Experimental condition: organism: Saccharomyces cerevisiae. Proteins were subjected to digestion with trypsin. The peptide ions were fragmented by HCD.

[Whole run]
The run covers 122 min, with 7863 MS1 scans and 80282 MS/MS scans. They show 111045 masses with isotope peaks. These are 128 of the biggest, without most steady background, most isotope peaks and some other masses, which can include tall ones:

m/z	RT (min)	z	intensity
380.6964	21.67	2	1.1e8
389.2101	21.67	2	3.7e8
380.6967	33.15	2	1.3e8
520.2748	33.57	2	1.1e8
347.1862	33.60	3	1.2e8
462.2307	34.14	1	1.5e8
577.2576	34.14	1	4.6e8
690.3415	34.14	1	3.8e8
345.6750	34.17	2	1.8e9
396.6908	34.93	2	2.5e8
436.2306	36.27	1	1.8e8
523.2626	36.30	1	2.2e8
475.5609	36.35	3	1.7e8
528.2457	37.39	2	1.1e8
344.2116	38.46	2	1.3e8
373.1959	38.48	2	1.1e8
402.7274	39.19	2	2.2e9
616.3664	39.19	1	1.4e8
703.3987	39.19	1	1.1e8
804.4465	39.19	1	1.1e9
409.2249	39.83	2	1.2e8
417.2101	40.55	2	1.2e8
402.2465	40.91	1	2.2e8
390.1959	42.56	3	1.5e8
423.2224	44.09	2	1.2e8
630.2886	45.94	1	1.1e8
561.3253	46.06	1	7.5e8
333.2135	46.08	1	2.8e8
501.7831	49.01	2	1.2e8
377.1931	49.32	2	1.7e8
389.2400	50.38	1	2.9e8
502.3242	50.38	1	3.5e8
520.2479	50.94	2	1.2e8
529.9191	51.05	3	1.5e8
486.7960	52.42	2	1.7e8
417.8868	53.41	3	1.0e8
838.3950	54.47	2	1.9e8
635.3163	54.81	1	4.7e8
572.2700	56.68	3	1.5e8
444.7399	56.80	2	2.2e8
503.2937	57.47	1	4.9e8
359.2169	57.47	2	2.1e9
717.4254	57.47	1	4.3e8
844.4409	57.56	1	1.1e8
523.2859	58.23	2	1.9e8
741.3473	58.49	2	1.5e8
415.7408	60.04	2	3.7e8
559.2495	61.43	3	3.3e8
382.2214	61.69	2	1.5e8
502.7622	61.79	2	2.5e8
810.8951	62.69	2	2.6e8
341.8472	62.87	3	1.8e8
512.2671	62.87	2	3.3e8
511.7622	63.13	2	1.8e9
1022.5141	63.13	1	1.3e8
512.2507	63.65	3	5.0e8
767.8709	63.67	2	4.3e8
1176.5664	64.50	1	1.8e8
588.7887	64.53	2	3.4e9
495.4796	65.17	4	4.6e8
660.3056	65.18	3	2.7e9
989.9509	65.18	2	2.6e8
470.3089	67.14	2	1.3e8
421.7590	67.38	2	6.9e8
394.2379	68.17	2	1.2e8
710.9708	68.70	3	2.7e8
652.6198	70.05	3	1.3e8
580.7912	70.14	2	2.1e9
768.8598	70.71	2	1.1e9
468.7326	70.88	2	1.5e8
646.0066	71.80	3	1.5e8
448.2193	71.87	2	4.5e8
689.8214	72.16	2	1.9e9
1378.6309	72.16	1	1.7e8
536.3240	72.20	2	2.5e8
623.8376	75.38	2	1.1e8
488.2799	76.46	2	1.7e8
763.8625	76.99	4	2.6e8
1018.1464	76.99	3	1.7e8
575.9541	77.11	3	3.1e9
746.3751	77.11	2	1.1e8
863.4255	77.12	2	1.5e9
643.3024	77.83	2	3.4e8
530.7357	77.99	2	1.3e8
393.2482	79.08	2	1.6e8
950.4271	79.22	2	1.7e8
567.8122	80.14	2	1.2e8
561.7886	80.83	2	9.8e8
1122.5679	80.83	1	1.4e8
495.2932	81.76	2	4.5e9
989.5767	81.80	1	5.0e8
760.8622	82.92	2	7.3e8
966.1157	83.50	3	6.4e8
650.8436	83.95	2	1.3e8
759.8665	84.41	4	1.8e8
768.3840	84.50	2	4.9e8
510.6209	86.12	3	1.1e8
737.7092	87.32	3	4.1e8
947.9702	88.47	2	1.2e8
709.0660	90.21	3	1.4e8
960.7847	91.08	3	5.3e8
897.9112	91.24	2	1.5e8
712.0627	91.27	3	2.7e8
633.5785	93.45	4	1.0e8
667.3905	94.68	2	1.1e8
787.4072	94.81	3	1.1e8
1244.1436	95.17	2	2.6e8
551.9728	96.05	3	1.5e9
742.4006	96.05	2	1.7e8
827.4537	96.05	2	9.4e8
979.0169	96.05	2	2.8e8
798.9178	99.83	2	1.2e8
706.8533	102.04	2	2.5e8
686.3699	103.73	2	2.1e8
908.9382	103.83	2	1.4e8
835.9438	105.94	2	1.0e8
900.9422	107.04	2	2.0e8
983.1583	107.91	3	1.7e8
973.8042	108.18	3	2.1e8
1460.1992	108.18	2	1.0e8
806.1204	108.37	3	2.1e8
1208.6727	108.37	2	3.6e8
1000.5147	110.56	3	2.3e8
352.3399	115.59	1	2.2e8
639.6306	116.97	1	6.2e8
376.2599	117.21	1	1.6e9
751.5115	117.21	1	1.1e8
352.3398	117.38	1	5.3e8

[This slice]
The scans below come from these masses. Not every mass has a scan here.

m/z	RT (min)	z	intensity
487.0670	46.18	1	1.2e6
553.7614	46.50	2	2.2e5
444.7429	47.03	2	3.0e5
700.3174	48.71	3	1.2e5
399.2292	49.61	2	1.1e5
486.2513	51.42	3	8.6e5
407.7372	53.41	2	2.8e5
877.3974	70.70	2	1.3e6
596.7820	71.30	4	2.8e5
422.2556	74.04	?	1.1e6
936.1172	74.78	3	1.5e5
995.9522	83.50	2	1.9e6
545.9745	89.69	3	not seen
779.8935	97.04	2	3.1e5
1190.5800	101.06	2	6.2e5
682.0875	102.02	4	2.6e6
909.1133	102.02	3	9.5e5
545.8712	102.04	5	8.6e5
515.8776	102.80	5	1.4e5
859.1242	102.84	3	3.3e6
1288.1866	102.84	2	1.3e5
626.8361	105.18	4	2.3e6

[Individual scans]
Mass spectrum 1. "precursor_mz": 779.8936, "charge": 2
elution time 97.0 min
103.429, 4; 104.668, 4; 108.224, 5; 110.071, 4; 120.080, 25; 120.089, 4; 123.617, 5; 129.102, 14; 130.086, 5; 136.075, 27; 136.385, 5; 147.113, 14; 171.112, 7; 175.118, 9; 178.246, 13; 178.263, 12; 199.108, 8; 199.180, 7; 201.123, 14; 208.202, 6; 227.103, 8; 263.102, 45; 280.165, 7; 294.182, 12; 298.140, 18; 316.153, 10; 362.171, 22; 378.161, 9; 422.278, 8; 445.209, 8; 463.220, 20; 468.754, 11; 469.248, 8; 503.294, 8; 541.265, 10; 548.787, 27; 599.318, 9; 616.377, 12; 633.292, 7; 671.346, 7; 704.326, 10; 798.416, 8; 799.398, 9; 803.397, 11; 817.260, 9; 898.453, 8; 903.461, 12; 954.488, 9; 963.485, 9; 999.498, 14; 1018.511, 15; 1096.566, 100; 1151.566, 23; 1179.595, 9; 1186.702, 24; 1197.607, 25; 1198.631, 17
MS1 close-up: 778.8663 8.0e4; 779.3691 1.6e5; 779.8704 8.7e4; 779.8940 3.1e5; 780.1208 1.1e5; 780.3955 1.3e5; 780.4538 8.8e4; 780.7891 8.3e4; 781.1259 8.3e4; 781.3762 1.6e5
Marked peaks: 147.113 [y1]; 294.182 [y2]; 671.346 [y5]; 799.398 [y6]; 1096.566 [y9]; 548.787 [y9(2+)]; 1197.607 [y10]; 599.318 [y10(2+)]; 263.102 [b2]; 362.171 [b3]; 463.220 [b4]; 129.102 [y1-H2O]; 130.086 [y1-NH3]; 1179.595 [y10-H2O]; 445.209 [b4-H2O]; 171.112 [internal TP-CO]; 199.108 [internal TP]; 201.123 [internal VT]; 298.140 [internal DVT-H2O]; 316.153 [internal DVT]; 541.265 [internal PTVQD]; 704.326 [internal PTVQDY]; 120.080 [imm F]; 136.075 [imm Y]
Suggested sequence: FDVTPTVQDYVFK
Confidence: firm

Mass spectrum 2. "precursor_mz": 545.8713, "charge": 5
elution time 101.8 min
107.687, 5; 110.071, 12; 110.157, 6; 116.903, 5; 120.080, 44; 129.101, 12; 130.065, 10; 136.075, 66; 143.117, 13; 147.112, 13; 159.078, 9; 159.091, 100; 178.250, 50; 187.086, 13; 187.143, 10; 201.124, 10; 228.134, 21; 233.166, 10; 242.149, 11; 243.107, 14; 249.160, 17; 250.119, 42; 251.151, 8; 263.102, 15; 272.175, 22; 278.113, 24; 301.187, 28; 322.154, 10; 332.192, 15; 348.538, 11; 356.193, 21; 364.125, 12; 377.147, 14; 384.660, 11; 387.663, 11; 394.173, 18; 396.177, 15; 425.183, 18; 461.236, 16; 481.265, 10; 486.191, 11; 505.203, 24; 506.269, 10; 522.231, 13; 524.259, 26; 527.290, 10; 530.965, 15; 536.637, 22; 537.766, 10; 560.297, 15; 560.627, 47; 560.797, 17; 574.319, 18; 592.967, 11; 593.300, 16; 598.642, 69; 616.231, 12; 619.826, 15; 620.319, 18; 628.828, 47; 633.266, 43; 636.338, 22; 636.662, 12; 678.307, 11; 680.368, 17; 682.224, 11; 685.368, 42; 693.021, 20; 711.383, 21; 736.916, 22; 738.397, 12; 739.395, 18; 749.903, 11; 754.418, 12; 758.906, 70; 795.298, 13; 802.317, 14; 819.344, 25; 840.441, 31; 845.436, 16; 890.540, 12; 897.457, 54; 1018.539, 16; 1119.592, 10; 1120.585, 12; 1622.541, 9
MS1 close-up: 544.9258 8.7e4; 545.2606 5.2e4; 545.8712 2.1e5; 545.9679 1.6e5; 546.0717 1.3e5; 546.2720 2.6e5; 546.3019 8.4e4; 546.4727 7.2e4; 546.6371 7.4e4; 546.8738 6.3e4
Marked peaks: 147.112 [y1]; 332.192 [y3]; 461.236 [y4]; 574.319 [y5]; 711.383 [y6]; 356.193 [y6(2+)]; 481.265 [y8(2+)]; 1018.539 [y9]; 1119.592 [y10]; 560.297 [y10(2+)]; 628.828 [y11(2+)]; 685.368 [y12(2+)]; 758.906 [y13(2+)]; 506.269 [y13(3+)]; 840.441 [y14(2+)]; 560.627 [y14(3+)]; 897.457 [y15(2+)]; 598.642 [y15(3+)]; 636.338 [y16(3+)]; 263.102 [b2]; 377.147 [b3]; 505.203 [b4]; 633.266 [b5]; 819.344 [b6]; 129.101 [y1-H2O]; 619.826 [y11-H2O(2+)]; 620.319 [y11-NH3(2+)]; 749.903 [y13-H2O(2+)]; 616.231 [b5-NH3]; 802.317 [b6-NH3]; 159.078 [internal TG]; 228.134 [internal IN]; 250.119 [internal NY-CO]; 251.151 [internal LH]; 278.113 [internal NY]; 425.183 [internal NYF]; 486.191 [internal DNQQ]; 110.071 [imm H]; 120.080 [imm F]; 136.075 [imm Y]; 159.091 [imm W]; 560.797 [y10(2+) iso1]
Suggested sequence: FDNQQWINYFLHTGHLHIEGQK
Confidence: firm

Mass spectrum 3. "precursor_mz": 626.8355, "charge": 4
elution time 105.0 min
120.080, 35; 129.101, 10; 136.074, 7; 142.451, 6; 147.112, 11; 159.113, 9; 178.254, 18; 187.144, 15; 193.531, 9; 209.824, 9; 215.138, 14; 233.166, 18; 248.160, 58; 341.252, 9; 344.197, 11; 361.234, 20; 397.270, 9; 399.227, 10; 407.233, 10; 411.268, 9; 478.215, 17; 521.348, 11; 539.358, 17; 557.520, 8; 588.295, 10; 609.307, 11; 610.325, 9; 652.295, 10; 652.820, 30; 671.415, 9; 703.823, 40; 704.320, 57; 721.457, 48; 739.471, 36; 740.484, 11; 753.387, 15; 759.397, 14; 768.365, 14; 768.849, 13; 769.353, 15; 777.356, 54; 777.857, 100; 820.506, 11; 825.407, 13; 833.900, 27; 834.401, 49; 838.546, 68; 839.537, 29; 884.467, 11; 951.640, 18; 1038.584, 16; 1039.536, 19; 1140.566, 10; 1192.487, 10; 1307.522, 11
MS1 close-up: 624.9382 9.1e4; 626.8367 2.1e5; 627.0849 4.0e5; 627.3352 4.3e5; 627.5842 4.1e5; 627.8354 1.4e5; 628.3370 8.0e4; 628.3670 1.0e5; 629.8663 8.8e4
Marked peaks: 147.112 [y1]; 248.160 [y2]; 703.823 [y12(2+)]; 777.356 [y13(2+)]; 833.900 [y14(2+)]; 341.252 [b3]; 539.358 [b5]; 739.471 [b7]; 838.546 [b8]; 951.640 [b9]; 129.101 [y1-H2O]; 588.295 [y5-NH3]; 768.365 [y13-H2O(2+)]; 768.849 [y13-NH3(2+)]; 521.348 [b5-H2O]; 721.457 [b7-H2O]; 361.234 [b7-H2O(2+)]; 411.268 [b8-NH3(2+)]; 187.144 [internal TL-CO]; 215.138 [internal TL]; 399.227 [internal PTLS]; 120.080 [imm F]; 704.320 [y12(2+) iso1]; 769.353 [y13-NH3(2+) iso1]; 777.857 [y13(2+) iso1]; 834.401 [y14(2+) iso1]
Suggested sequence: KVLPTLSVLFCGEIDHFKNDTK
Confidence: good

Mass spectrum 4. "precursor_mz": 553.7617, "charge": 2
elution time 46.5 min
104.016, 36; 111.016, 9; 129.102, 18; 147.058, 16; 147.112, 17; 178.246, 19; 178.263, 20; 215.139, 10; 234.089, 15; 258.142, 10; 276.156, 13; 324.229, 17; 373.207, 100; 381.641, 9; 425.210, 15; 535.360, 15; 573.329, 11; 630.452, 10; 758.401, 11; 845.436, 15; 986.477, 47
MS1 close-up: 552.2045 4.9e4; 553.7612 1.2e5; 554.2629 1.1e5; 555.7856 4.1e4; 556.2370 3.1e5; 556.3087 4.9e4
Marked peaks: 147.112 [y1]; 276.156 [y2]; 373.207 [y3]; 573.329 [y5]; 758.401 [y7]; 845.436 [y8]; 129.102 [y1-H2O]; 258.142 [y2-H2O]; 147.058 [a1]; 234.089 [a2]
Suggested sequence: C[+71.0371]SSNASIPEK
Confidence: good

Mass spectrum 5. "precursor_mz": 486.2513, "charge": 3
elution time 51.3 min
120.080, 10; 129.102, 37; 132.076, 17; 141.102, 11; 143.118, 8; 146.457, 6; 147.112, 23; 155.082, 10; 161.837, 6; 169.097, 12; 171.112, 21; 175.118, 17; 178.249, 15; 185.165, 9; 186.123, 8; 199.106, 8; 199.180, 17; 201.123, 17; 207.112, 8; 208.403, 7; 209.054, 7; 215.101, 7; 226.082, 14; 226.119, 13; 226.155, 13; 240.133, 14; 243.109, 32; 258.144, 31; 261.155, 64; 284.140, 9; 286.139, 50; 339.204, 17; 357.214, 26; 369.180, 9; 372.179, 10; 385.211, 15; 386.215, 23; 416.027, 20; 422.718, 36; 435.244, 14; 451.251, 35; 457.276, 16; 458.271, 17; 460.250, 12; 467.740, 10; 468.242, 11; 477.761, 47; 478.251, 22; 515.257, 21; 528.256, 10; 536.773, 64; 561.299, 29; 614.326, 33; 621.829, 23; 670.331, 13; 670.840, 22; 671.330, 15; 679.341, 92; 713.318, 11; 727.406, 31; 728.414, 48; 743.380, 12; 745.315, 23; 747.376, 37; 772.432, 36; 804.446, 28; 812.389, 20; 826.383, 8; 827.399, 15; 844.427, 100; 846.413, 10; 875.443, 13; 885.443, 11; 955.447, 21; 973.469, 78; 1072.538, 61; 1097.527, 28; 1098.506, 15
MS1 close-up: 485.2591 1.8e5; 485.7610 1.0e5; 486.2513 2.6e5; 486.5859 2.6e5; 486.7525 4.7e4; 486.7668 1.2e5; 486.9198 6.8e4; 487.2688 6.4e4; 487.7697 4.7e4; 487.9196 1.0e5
Marked peaks: 147.112 [y1]; 261.155 [y2]; 743.380 [y6]; 844.427 [y7]; 422.718 [y7(2+)]; 973.469 [y8]; 1072.538 [y9]; 536.773 [y9(2+)]; 621.829 [y11(2+)]; 679.341 [y12(2+)]; 215.101 [b2]; 385.211 [b4]; 129.102 [y1-H2O]; 827.399 [y7-NH3]; 528.256 [y9-NH3(2+)]; 670.331 [y12-H2O(2+)]; 357.214 [a4]; 286.139 [internal N(deam)GI]
Suggested sequence: VN(deam)GIVETNRPDNK
Confidence: firm

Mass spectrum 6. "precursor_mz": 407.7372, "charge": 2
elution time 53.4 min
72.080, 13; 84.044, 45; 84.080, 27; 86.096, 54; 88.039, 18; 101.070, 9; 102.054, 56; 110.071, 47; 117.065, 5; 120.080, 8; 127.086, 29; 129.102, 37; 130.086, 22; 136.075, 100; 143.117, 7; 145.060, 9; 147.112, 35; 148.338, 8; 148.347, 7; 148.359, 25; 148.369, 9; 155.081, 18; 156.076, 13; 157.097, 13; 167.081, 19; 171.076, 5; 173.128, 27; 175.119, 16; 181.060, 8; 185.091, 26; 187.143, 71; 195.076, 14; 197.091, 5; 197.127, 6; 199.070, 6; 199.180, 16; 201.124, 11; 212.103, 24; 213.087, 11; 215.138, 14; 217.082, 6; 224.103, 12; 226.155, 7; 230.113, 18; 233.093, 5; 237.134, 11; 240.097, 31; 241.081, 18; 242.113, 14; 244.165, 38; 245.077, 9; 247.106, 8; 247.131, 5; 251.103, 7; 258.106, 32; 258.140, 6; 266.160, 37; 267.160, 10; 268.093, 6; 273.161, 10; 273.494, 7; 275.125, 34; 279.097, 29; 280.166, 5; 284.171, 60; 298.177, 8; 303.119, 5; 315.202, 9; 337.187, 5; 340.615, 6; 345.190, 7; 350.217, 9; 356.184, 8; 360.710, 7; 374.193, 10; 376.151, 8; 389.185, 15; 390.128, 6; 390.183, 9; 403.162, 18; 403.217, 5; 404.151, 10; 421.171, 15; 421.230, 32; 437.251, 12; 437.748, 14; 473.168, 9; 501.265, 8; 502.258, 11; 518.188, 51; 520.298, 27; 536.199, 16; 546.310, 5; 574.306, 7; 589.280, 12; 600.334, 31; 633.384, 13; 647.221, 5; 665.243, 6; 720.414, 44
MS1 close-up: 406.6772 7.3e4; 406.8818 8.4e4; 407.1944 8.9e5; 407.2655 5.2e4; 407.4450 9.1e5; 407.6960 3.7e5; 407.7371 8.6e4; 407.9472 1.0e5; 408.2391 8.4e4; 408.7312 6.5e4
Marked peaks: 147.112 [y1]; 244.165 [y2]; 315.202 [y3]; 501.265 [y5]; 600.334 [y6]; 215.138 [b2]; 129.102 [y1-H2O]; 130.086 [y1-NH3]; 226.155 [y2-H2O]; 298.177 [y3-NH3]; 197.127 [b2-H2O]; 187.143 [a2]; 72.080 [imm V]; 84.080 [imm K-NH3]; 86.096 [imm L/I]; 88.039 [imm D]
Suggested sequence: TIVADAPK
Confidence: good

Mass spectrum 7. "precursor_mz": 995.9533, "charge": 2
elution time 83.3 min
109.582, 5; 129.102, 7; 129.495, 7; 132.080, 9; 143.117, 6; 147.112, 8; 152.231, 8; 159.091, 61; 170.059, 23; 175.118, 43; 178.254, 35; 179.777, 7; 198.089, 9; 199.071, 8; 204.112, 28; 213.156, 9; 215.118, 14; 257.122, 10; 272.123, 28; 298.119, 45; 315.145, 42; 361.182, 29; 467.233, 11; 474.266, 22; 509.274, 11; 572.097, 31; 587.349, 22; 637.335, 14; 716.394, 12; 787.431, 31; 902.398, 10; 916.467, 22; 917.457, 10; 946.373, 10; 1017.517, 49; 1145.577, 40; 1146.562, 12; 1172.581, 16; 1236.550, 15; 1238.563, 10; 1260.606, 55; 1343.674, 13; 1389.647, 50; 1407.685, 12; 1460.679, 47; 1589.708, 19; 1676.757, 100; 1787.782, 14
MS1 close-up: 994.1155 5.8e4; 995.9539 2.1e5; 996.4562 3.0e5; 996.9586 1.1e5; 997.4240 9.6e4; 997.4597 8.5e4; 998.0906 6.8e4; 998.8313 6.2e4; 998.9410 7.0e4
Marked peaks: 175.118 [y1]; 361.182 [y3]; 474.266 [y4]; 587.349 [y5]; 716.394 [y6]; 787.431 [y7]; 916.467 [y8]; 1017.517 [y9]; 1145.577 [y10]; 1260.606 [y11]; 1389.647 [y12]; 1460.679 [y13]; 1589.708 [y14]; 1676.757 [y15]; 315.145 [b2]; 1787.782 [y16-NH3]; 298.119 [b2-NH3]; 159.091 [imm W]
Suggested sequence: WQSEAEDQTEAEIIADR
Confidence: firm

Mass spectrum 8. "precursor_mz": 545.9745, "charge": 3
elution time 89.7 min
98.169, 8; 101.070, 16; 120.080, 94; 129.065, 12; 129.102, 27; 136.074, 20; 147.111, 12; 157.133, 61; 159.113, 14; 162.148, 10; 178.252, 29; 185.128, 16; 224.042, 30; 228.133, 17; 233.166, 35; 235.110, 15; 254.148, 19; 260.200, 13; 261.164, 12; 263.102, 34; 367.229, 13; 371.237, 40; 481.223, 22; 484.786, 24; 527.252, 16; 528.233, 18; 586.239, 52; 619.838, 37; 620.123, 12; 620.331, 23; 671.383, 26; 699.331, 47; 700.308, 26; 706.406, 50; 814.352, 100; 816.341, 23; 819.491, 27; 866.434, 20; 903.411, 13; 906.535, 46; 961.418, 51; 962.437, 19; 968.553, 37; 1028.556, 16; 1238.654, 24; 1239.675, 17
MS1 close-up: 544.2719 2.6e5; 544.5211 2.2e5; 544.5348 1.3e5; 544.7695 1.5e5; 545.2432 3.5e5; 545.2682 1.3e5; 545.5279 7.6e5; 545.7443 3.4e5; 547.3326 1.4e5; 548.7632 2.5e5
Marked peaks: -
Suggested sequence: unidentified

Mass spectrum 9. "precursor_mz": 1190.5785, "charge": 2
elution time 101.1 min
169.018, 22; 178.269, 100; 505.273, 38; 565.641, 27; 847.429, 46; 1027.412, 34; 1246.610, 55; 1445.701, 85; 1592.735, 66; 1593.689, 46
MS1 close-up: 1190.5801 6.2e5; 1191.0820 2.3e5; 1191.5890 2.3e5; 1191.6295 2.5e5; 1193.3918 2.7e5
Marked peaks: 505.273 [y5]; 847.429 [y8]; 1246.610 [y12]; 1445.701 [y14]
Suggested sequence: LFANDNLFAQGNIDNDLSVSGR
Confidence: tentative

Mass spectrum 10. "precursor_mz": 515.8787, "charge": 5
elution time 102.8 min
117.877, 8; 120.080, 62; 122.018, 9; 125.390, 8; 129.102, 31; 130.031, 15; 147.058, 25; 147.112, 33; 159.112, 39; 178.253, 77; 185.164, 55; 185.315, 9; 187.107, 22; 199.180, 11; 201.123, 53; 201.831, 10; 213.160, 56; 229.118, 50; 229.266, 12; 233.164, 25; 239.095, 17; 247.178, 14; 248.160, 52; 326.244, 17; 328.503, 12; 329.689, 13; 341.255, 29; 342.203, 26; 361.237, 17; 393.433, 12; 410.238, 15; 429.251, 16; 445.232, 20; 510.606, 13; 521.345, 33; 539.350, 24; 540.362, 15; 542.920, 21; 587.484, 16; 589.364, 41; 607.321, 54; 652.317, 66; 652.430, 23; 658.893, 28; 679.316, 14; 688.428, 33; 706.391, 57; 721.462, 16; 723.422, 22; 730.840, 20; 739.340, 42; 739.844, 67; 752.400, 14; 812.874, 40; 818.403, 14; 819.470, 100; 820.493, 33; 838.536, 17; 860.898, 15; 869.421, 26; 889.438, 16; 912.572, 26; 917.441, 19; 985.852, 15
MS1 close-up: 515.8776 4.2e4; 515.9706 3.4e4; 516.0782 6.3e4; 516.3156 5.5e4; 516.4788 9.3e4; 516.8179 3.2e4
Against scan 3, this peptide measures about 71.04 Da heavier. Shared peaks include scan 3's b3, b5, b8, y1 and y2. Moved by the same mass, divided by the ion's charge: that scan's y12(2+) to 739.340, y13(2+) to 812.874, y14(2+) to 869.421.
Marked peaks: 147.112 [y1]; 248.160 [y2]; 752.400 [y6]; 889.438 [y7]; 445.232 [y7(2+)]; 652.317 [y11(2+)]; 739.340 [y12(2+)]; 812.874 [y13(2+)]; 869.421 [y14(2+)]; 341.255 [b3]; 539.350 [b5]; 652.430 [b6]; 838.536 [b8]; 129.102 [y1-H2O]; 730.840 [y12-NH3(2+)]; 860.898 [y14-NH3(2+)]; 521.345 [b5-H2O]; 721.462 [b7-H2O]; 361.237 [b7-H2O(2+)]; 120.080 [imm F]; 739.844 [y12(2+) iso1]
Suggested sequence: KVLPTLSVLFC[+71.0371]GEIDHFKNDTK
Confidence: good

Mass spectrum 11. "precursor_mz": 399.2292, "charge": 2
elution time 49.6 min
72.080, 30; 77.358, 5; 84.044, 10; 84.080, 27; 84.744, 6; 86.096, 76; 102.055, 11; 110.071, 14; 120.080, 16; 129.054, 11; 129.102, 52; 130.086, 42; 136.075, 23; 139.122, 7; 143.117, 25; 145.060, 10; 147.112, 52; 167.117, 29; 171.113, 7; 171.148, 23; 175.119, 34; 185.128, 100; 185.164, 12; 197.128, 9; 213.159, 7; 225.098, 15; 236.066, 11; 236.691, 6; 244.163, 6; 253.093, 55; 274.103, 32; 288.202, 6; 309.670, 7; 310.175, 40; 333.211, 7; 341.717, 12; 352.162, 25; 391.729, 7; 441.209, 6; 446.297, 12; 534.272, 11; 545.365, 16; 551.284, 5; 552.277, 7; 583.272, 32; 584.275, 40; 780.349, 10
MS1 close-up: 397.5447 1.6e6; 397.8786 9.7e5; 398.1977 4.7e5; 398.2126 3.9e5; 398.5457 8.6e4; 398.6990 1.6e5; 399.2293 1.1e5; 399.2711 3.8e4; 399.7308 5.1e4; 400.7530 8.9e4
Marked peaks: 147.112 [y1]; 333.211 [y3]; 446.297 [y4]; 545.365 [y5]; 341.717 [y6(2+)]; 253.093 [b2]; 352.162 [b3]; 552.277 [b5]; 129.102 [y1-H2O]; 130.086 [y1-NH3]; 534.272 [b5-H2O]; 225.098 [a2]; 72.080 [imm V]; 84.080 [imm K-NH3]; 86.096 [imm L/I]; 110.071 [imm H]
Suggested sequence: DHVLSVK
Confidence: firm

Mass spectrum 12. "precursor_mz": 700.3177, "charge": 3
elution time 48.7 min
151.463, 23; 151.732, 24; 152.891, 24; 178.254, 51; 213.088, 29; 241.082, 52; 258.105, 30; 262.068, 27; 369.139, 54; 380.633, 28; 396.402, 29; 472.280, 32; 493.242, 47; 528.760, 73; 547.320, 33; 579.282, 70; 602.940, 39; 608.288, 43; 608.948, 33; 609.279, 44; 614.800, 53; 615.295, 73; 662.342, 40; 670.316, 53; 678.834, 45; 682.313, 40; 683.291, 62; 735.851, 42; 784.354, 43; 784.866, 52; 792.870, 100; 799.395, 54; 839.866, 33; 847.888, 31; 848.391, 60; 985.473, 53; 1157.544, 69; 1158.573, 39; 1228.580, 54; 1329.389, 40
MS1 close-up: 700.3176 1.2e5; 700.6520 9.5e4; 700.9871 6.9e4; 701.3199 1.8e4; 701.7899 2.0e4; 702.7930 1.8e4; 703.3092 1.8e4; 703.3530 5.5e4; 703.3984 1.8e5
Marked peaks: 547.320 [y5]; 662.342 [y6]; 799.395 [y7]; 985.473 [y9]; 493.242 [y9(2+)]; 528.760 [y10(2+)]; 1157.544 [y11]; 579.282 [y11(2+)]; 1228.580 [y12]; 614.800 [y12(2+)]; 678.834 [y13(2+)]; 735.851 [y14(2+)]; 792.870 [y15(2+)]; 670.316 [y13-NH3(2+)]; 784.354 [y15-NH3(2+)]; 847.888 [y16-H2O(2+)]; 848.391 [y16-NH3(2+)]; 241.082 [b2-H2O]; 369.139 [b3-H2O]
Suggested sequence: EEQQNNQATAGEHDASITR
Confidence: firm

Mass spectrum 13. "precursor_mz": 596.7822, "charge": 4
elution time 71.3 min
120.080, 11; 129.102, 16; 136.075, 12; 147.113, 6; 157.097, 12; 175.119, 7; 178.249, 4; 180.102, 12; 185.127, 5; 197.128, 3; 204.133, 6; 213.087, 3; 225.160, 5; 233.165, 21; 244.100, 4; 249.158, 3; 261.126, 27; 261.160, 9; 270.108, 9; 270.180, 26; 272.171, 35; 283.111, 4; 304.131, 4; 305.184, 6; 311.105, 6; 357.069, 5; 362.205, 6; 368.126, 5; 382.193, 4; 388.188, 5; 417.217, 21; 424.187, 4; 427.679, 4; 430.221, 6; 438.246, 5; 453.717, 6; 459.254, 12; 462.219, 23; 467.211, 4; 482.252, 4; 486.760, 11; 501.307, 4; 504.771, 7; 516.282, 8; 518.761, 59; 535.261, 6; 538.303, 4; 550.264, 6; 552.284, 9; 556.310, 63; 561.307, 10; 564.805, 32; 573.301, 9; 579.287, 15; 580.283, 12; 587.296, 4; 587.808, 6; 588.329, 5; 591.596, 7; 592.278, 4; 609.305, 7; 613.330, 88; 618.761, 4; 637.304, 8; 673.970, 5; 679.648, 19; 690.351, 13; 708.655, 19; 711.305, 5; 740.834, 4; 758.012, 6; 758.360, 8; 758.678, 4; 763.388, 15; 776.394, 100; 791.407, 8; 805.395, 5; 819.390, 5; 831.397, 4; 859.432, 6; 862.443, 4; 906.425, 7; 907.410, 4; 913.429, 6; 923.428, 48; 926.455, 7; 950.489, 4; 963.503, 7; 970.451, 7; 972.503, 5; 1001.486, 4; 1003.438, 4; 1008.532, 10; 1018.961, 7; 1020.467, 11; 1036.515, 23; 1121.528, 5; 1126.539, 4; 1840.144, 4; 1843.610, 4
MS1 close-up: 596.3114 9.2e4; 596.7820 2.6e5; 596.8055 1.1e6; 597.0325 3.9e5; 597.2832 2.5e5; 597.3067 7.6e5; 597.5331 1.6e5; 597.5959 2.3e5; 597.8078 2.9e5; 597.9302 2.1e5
Marked peaks: 175.119 [y1]; 561.307 [y5]; 690.351 [y6]; 819.390 [y7]; 906.425 [y8]; 453.717 [y8(2+)]; 1020.467 [y9]; 1121.528 [y10]; 740.834 [y13(2+)]; 1018.961 [y18(2+)]; 679.648 [y18(3+)]; 708.655 [y19(3+)]; 261.160 [b2]; 1003.438 [y9-NH3]; 233.165 [a2]; 592.278 [p-H2O(4+)]; 120.080 [imm F]
Suggested sequence: IFSPDSEKDMLTNSEEGSNKR
Confidence: good

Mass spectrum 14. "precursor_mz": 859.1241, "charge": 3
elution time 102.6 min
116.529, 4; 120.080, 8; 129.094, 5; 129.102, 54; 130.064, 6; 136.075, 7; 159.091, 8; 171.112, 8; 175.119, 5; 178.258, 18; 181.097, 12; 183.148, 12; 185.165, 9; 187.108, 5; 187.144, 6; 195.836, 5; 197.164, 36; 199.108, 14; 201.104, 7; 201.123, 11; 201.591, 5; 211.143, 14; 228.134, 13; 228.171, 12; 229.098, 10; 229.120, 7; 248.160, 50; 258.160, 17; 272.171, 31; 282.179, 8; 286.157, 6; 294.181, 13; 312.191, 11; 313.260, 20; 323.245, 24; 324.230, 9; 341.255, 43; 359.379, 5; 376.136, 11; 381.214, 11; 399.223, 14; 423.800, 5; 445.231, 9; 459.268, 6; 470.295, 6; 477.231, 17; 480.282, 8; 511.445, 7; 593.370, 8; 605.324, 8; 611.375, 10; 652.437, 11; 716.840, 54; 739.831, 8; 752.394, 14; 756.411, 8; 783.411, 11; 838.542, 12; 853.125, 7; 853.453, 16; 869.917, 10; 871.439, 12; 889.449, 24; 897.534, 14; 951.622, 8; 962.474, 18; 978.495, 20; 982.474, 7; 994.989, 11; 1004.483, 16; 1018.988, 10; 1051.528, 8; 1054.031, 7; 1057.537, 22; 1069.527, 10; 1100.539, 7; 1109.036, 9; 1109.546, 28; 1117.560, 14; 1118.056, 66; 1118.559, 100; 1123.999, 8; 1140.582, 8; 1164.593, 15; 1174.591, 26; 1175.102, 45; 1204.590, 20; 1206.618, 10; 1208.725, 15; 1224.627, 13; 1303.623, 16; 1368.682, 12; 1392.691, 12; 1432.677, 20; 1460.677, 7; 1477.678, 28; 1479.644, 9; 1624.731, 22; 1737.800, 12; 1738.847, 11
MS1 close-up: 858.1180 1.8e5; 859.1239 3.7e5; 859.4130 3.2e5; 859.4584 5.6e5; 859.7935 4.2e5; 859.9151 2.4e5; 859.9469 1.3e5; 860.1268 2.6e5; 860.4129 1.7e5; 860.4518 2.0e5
The same neutral mass as scan 10, at another charge and at about the same time. Recurring here: scan 10's b3, b6, b8, y2, y6, y7 and y7(2+).
Marked peaks: 248.160 [y2]; 477.231 [y4]; 605.324 [y5]; 752.394 [y6]; 889.449 [y7]; 445.231 [y7(2+)]; 1004.483 [y8]; 1117.560 [y9]; 1303.623 [y11]; 1477.678 [y12]; 1624.731 [y13]; 1737.800 [y14]; 962.474 [y16(2+)]; 1069.527 [y18(2+)]; 1118.056 [y19(2+)]; 1174.591 [y20(2+)]; 228.171 [b2]; 341.255 [b3]; 652.437 [b6]; 838.542 [b8]; 951.622 [b9]; 1164.593 [b20(2+)]; 129.102 [y1-H2O]; 871.439 [y7-H2O]; 1100.539 [y9-NH3]; 1109.036 [y19-H2O(2+)]; 1109.546 [y19-NH3(2+)]; 211.143 [b2-NH3]; 323.245 [b3-H2O]; 324.230 [b3-NH3]; 1206.618 [b21-NH3(2+)]; 313.260 [a3]; 853.125 [p-H2O(3+)]; 853.453 [p-NH3(3+)]; 171.112 [internal PT-CO]; 181.097 [internal PT-H2O]; 187.108 [internal SV]; 199.108 [internal PT]; 201.123 [internal LS]; 294.181 [internal LPT-H2O]; 312.191 [internal LPT]; 399.223 [internal PTLS]; 611.375 [internal PTLSVL]; 120.080 [imm F]; 1118.559 [y19(2+) iso1]; 1175.102 [y20(2+) iso1]
Suggested sequence: KVLPTLSVLFC[+71.0371]GEIDHFKNDTK
Confidence: good

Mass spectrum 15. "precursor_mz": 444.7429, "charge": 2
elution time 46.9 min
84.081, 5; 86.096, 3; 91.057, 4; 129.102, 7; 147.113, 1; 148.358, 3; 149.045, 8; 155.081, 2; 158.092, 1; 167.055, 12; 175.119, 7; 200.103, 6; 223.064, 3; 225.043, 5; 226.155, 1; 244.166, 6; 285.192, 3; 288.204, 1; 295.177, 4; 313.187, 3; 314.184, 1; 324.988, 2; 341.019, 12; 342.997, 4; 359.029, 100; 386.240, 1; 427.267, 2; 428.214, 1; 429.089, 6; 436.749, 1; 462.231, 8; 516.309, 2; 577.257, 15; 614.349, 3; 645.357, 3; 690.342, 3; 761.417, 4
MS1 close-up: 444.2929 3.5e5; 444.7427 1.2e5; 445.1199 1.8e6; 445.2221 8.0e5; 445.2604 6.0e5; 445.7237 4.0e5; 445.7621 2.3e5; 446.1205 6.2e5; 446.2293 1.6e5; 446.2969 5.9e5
Marked peaks: 175.119 [y1]; 288.204 [y2]; 516.309 [y4]; 645.357 [y5]; 158.092 [y1-NH3]; 84.081 [imm K-NH3]; 86.096 [imm L/I]
Suggested sequence: DKEVELR
Confidence: fair

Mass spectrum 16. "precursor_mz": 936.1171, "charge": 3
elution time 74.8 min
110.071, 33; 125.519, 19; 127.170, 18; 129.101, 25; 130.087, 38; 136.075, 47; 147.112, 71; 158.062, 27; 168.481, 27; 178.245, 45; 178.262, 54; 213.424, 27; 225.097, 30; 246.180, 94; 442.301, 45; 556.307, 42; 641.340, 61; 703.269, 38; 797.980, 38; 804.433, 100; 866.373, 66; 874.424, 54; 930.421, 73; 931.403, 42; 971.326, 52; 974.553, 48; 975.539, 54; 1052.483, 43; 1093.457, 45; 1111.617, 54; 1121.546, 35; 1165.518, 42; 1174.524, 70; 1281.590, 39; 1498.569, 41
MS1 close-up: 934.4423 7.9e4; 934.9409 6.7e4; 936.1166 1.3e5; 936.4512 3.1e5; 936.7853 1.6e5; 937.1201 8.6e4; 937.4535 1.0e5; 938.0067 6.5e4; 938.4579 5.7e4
Marked peaks: 147.112 [y1]; 246.180 [y2]; 442.301 [y4]; 804.433 [y8]; 974.553 [y9]; 1111.617 [y10]; 556.307 [y10(2+)]; 703.269 [b6]; 1093.457 [b9]; 1052.483 [b17(2+)]; 129.101 [y1-H2O]; 130.087 [y1-NH3]; 1174.524 [b20-NH3(2+)]; 225.097 [internal SH]; 110.071 [imm H]; 136.075 [imm Y]
Suggested sequence: ADYESHNLYTC[+71.0371]EVVHK[+42.0106]TSSSPVVK
Confidence: tentative

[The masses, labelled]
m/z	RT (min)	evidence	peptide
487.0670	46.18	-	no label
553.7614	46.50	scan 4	C[+71.0371]SSNASIPEK
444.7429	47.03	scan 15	DKEVELR (uncertain)
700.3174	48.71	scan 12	EEQQNNQATAGEHDASITR
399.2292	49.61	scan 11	DHVLSVK
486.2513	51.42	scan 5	VN(deam)GIVETNRPDNK
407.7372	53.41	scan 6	TIVADAPK
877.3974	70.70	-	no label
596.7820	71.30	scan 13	IFSPDSEKDMLTNSEEGSNKR
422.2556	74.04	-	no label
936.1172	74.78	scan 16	ADYESHNLYTC[+71.0371]EVVHK[+42.0106]TSSSPVVK (only a guess)
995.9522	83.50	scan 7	WQSEAEDQTEAEIIADR
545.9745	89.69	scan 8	no label
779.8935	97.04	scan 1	FDVTPTVQDYVFK
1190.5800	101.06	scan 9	LFANDNLFAQGNIDNDLSVSGR (uncertain)
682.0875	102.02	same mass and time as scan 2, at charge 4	FDNQQWINYFLHTGHLHIEGQK
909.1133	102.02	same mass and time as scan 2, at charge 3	FDNQQWINYFLHTGHLHIEGQK
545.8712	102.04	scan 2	FDNQQWINYFLHTGHLHIEGQK
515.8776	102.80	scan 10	KVLPTLSVLFC[+71.0371]GEIDHFKNDTK
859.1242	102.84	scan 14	KVLPTLSVLFC[+71.0371]GEIDHFKNDTK
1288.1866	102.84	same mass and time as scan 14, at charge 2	KVLPTLSVLFC[+71.0371]GEIDHFKNDTK
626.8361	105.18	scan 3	KVLPTLSVLFCGEIDHFKNDTK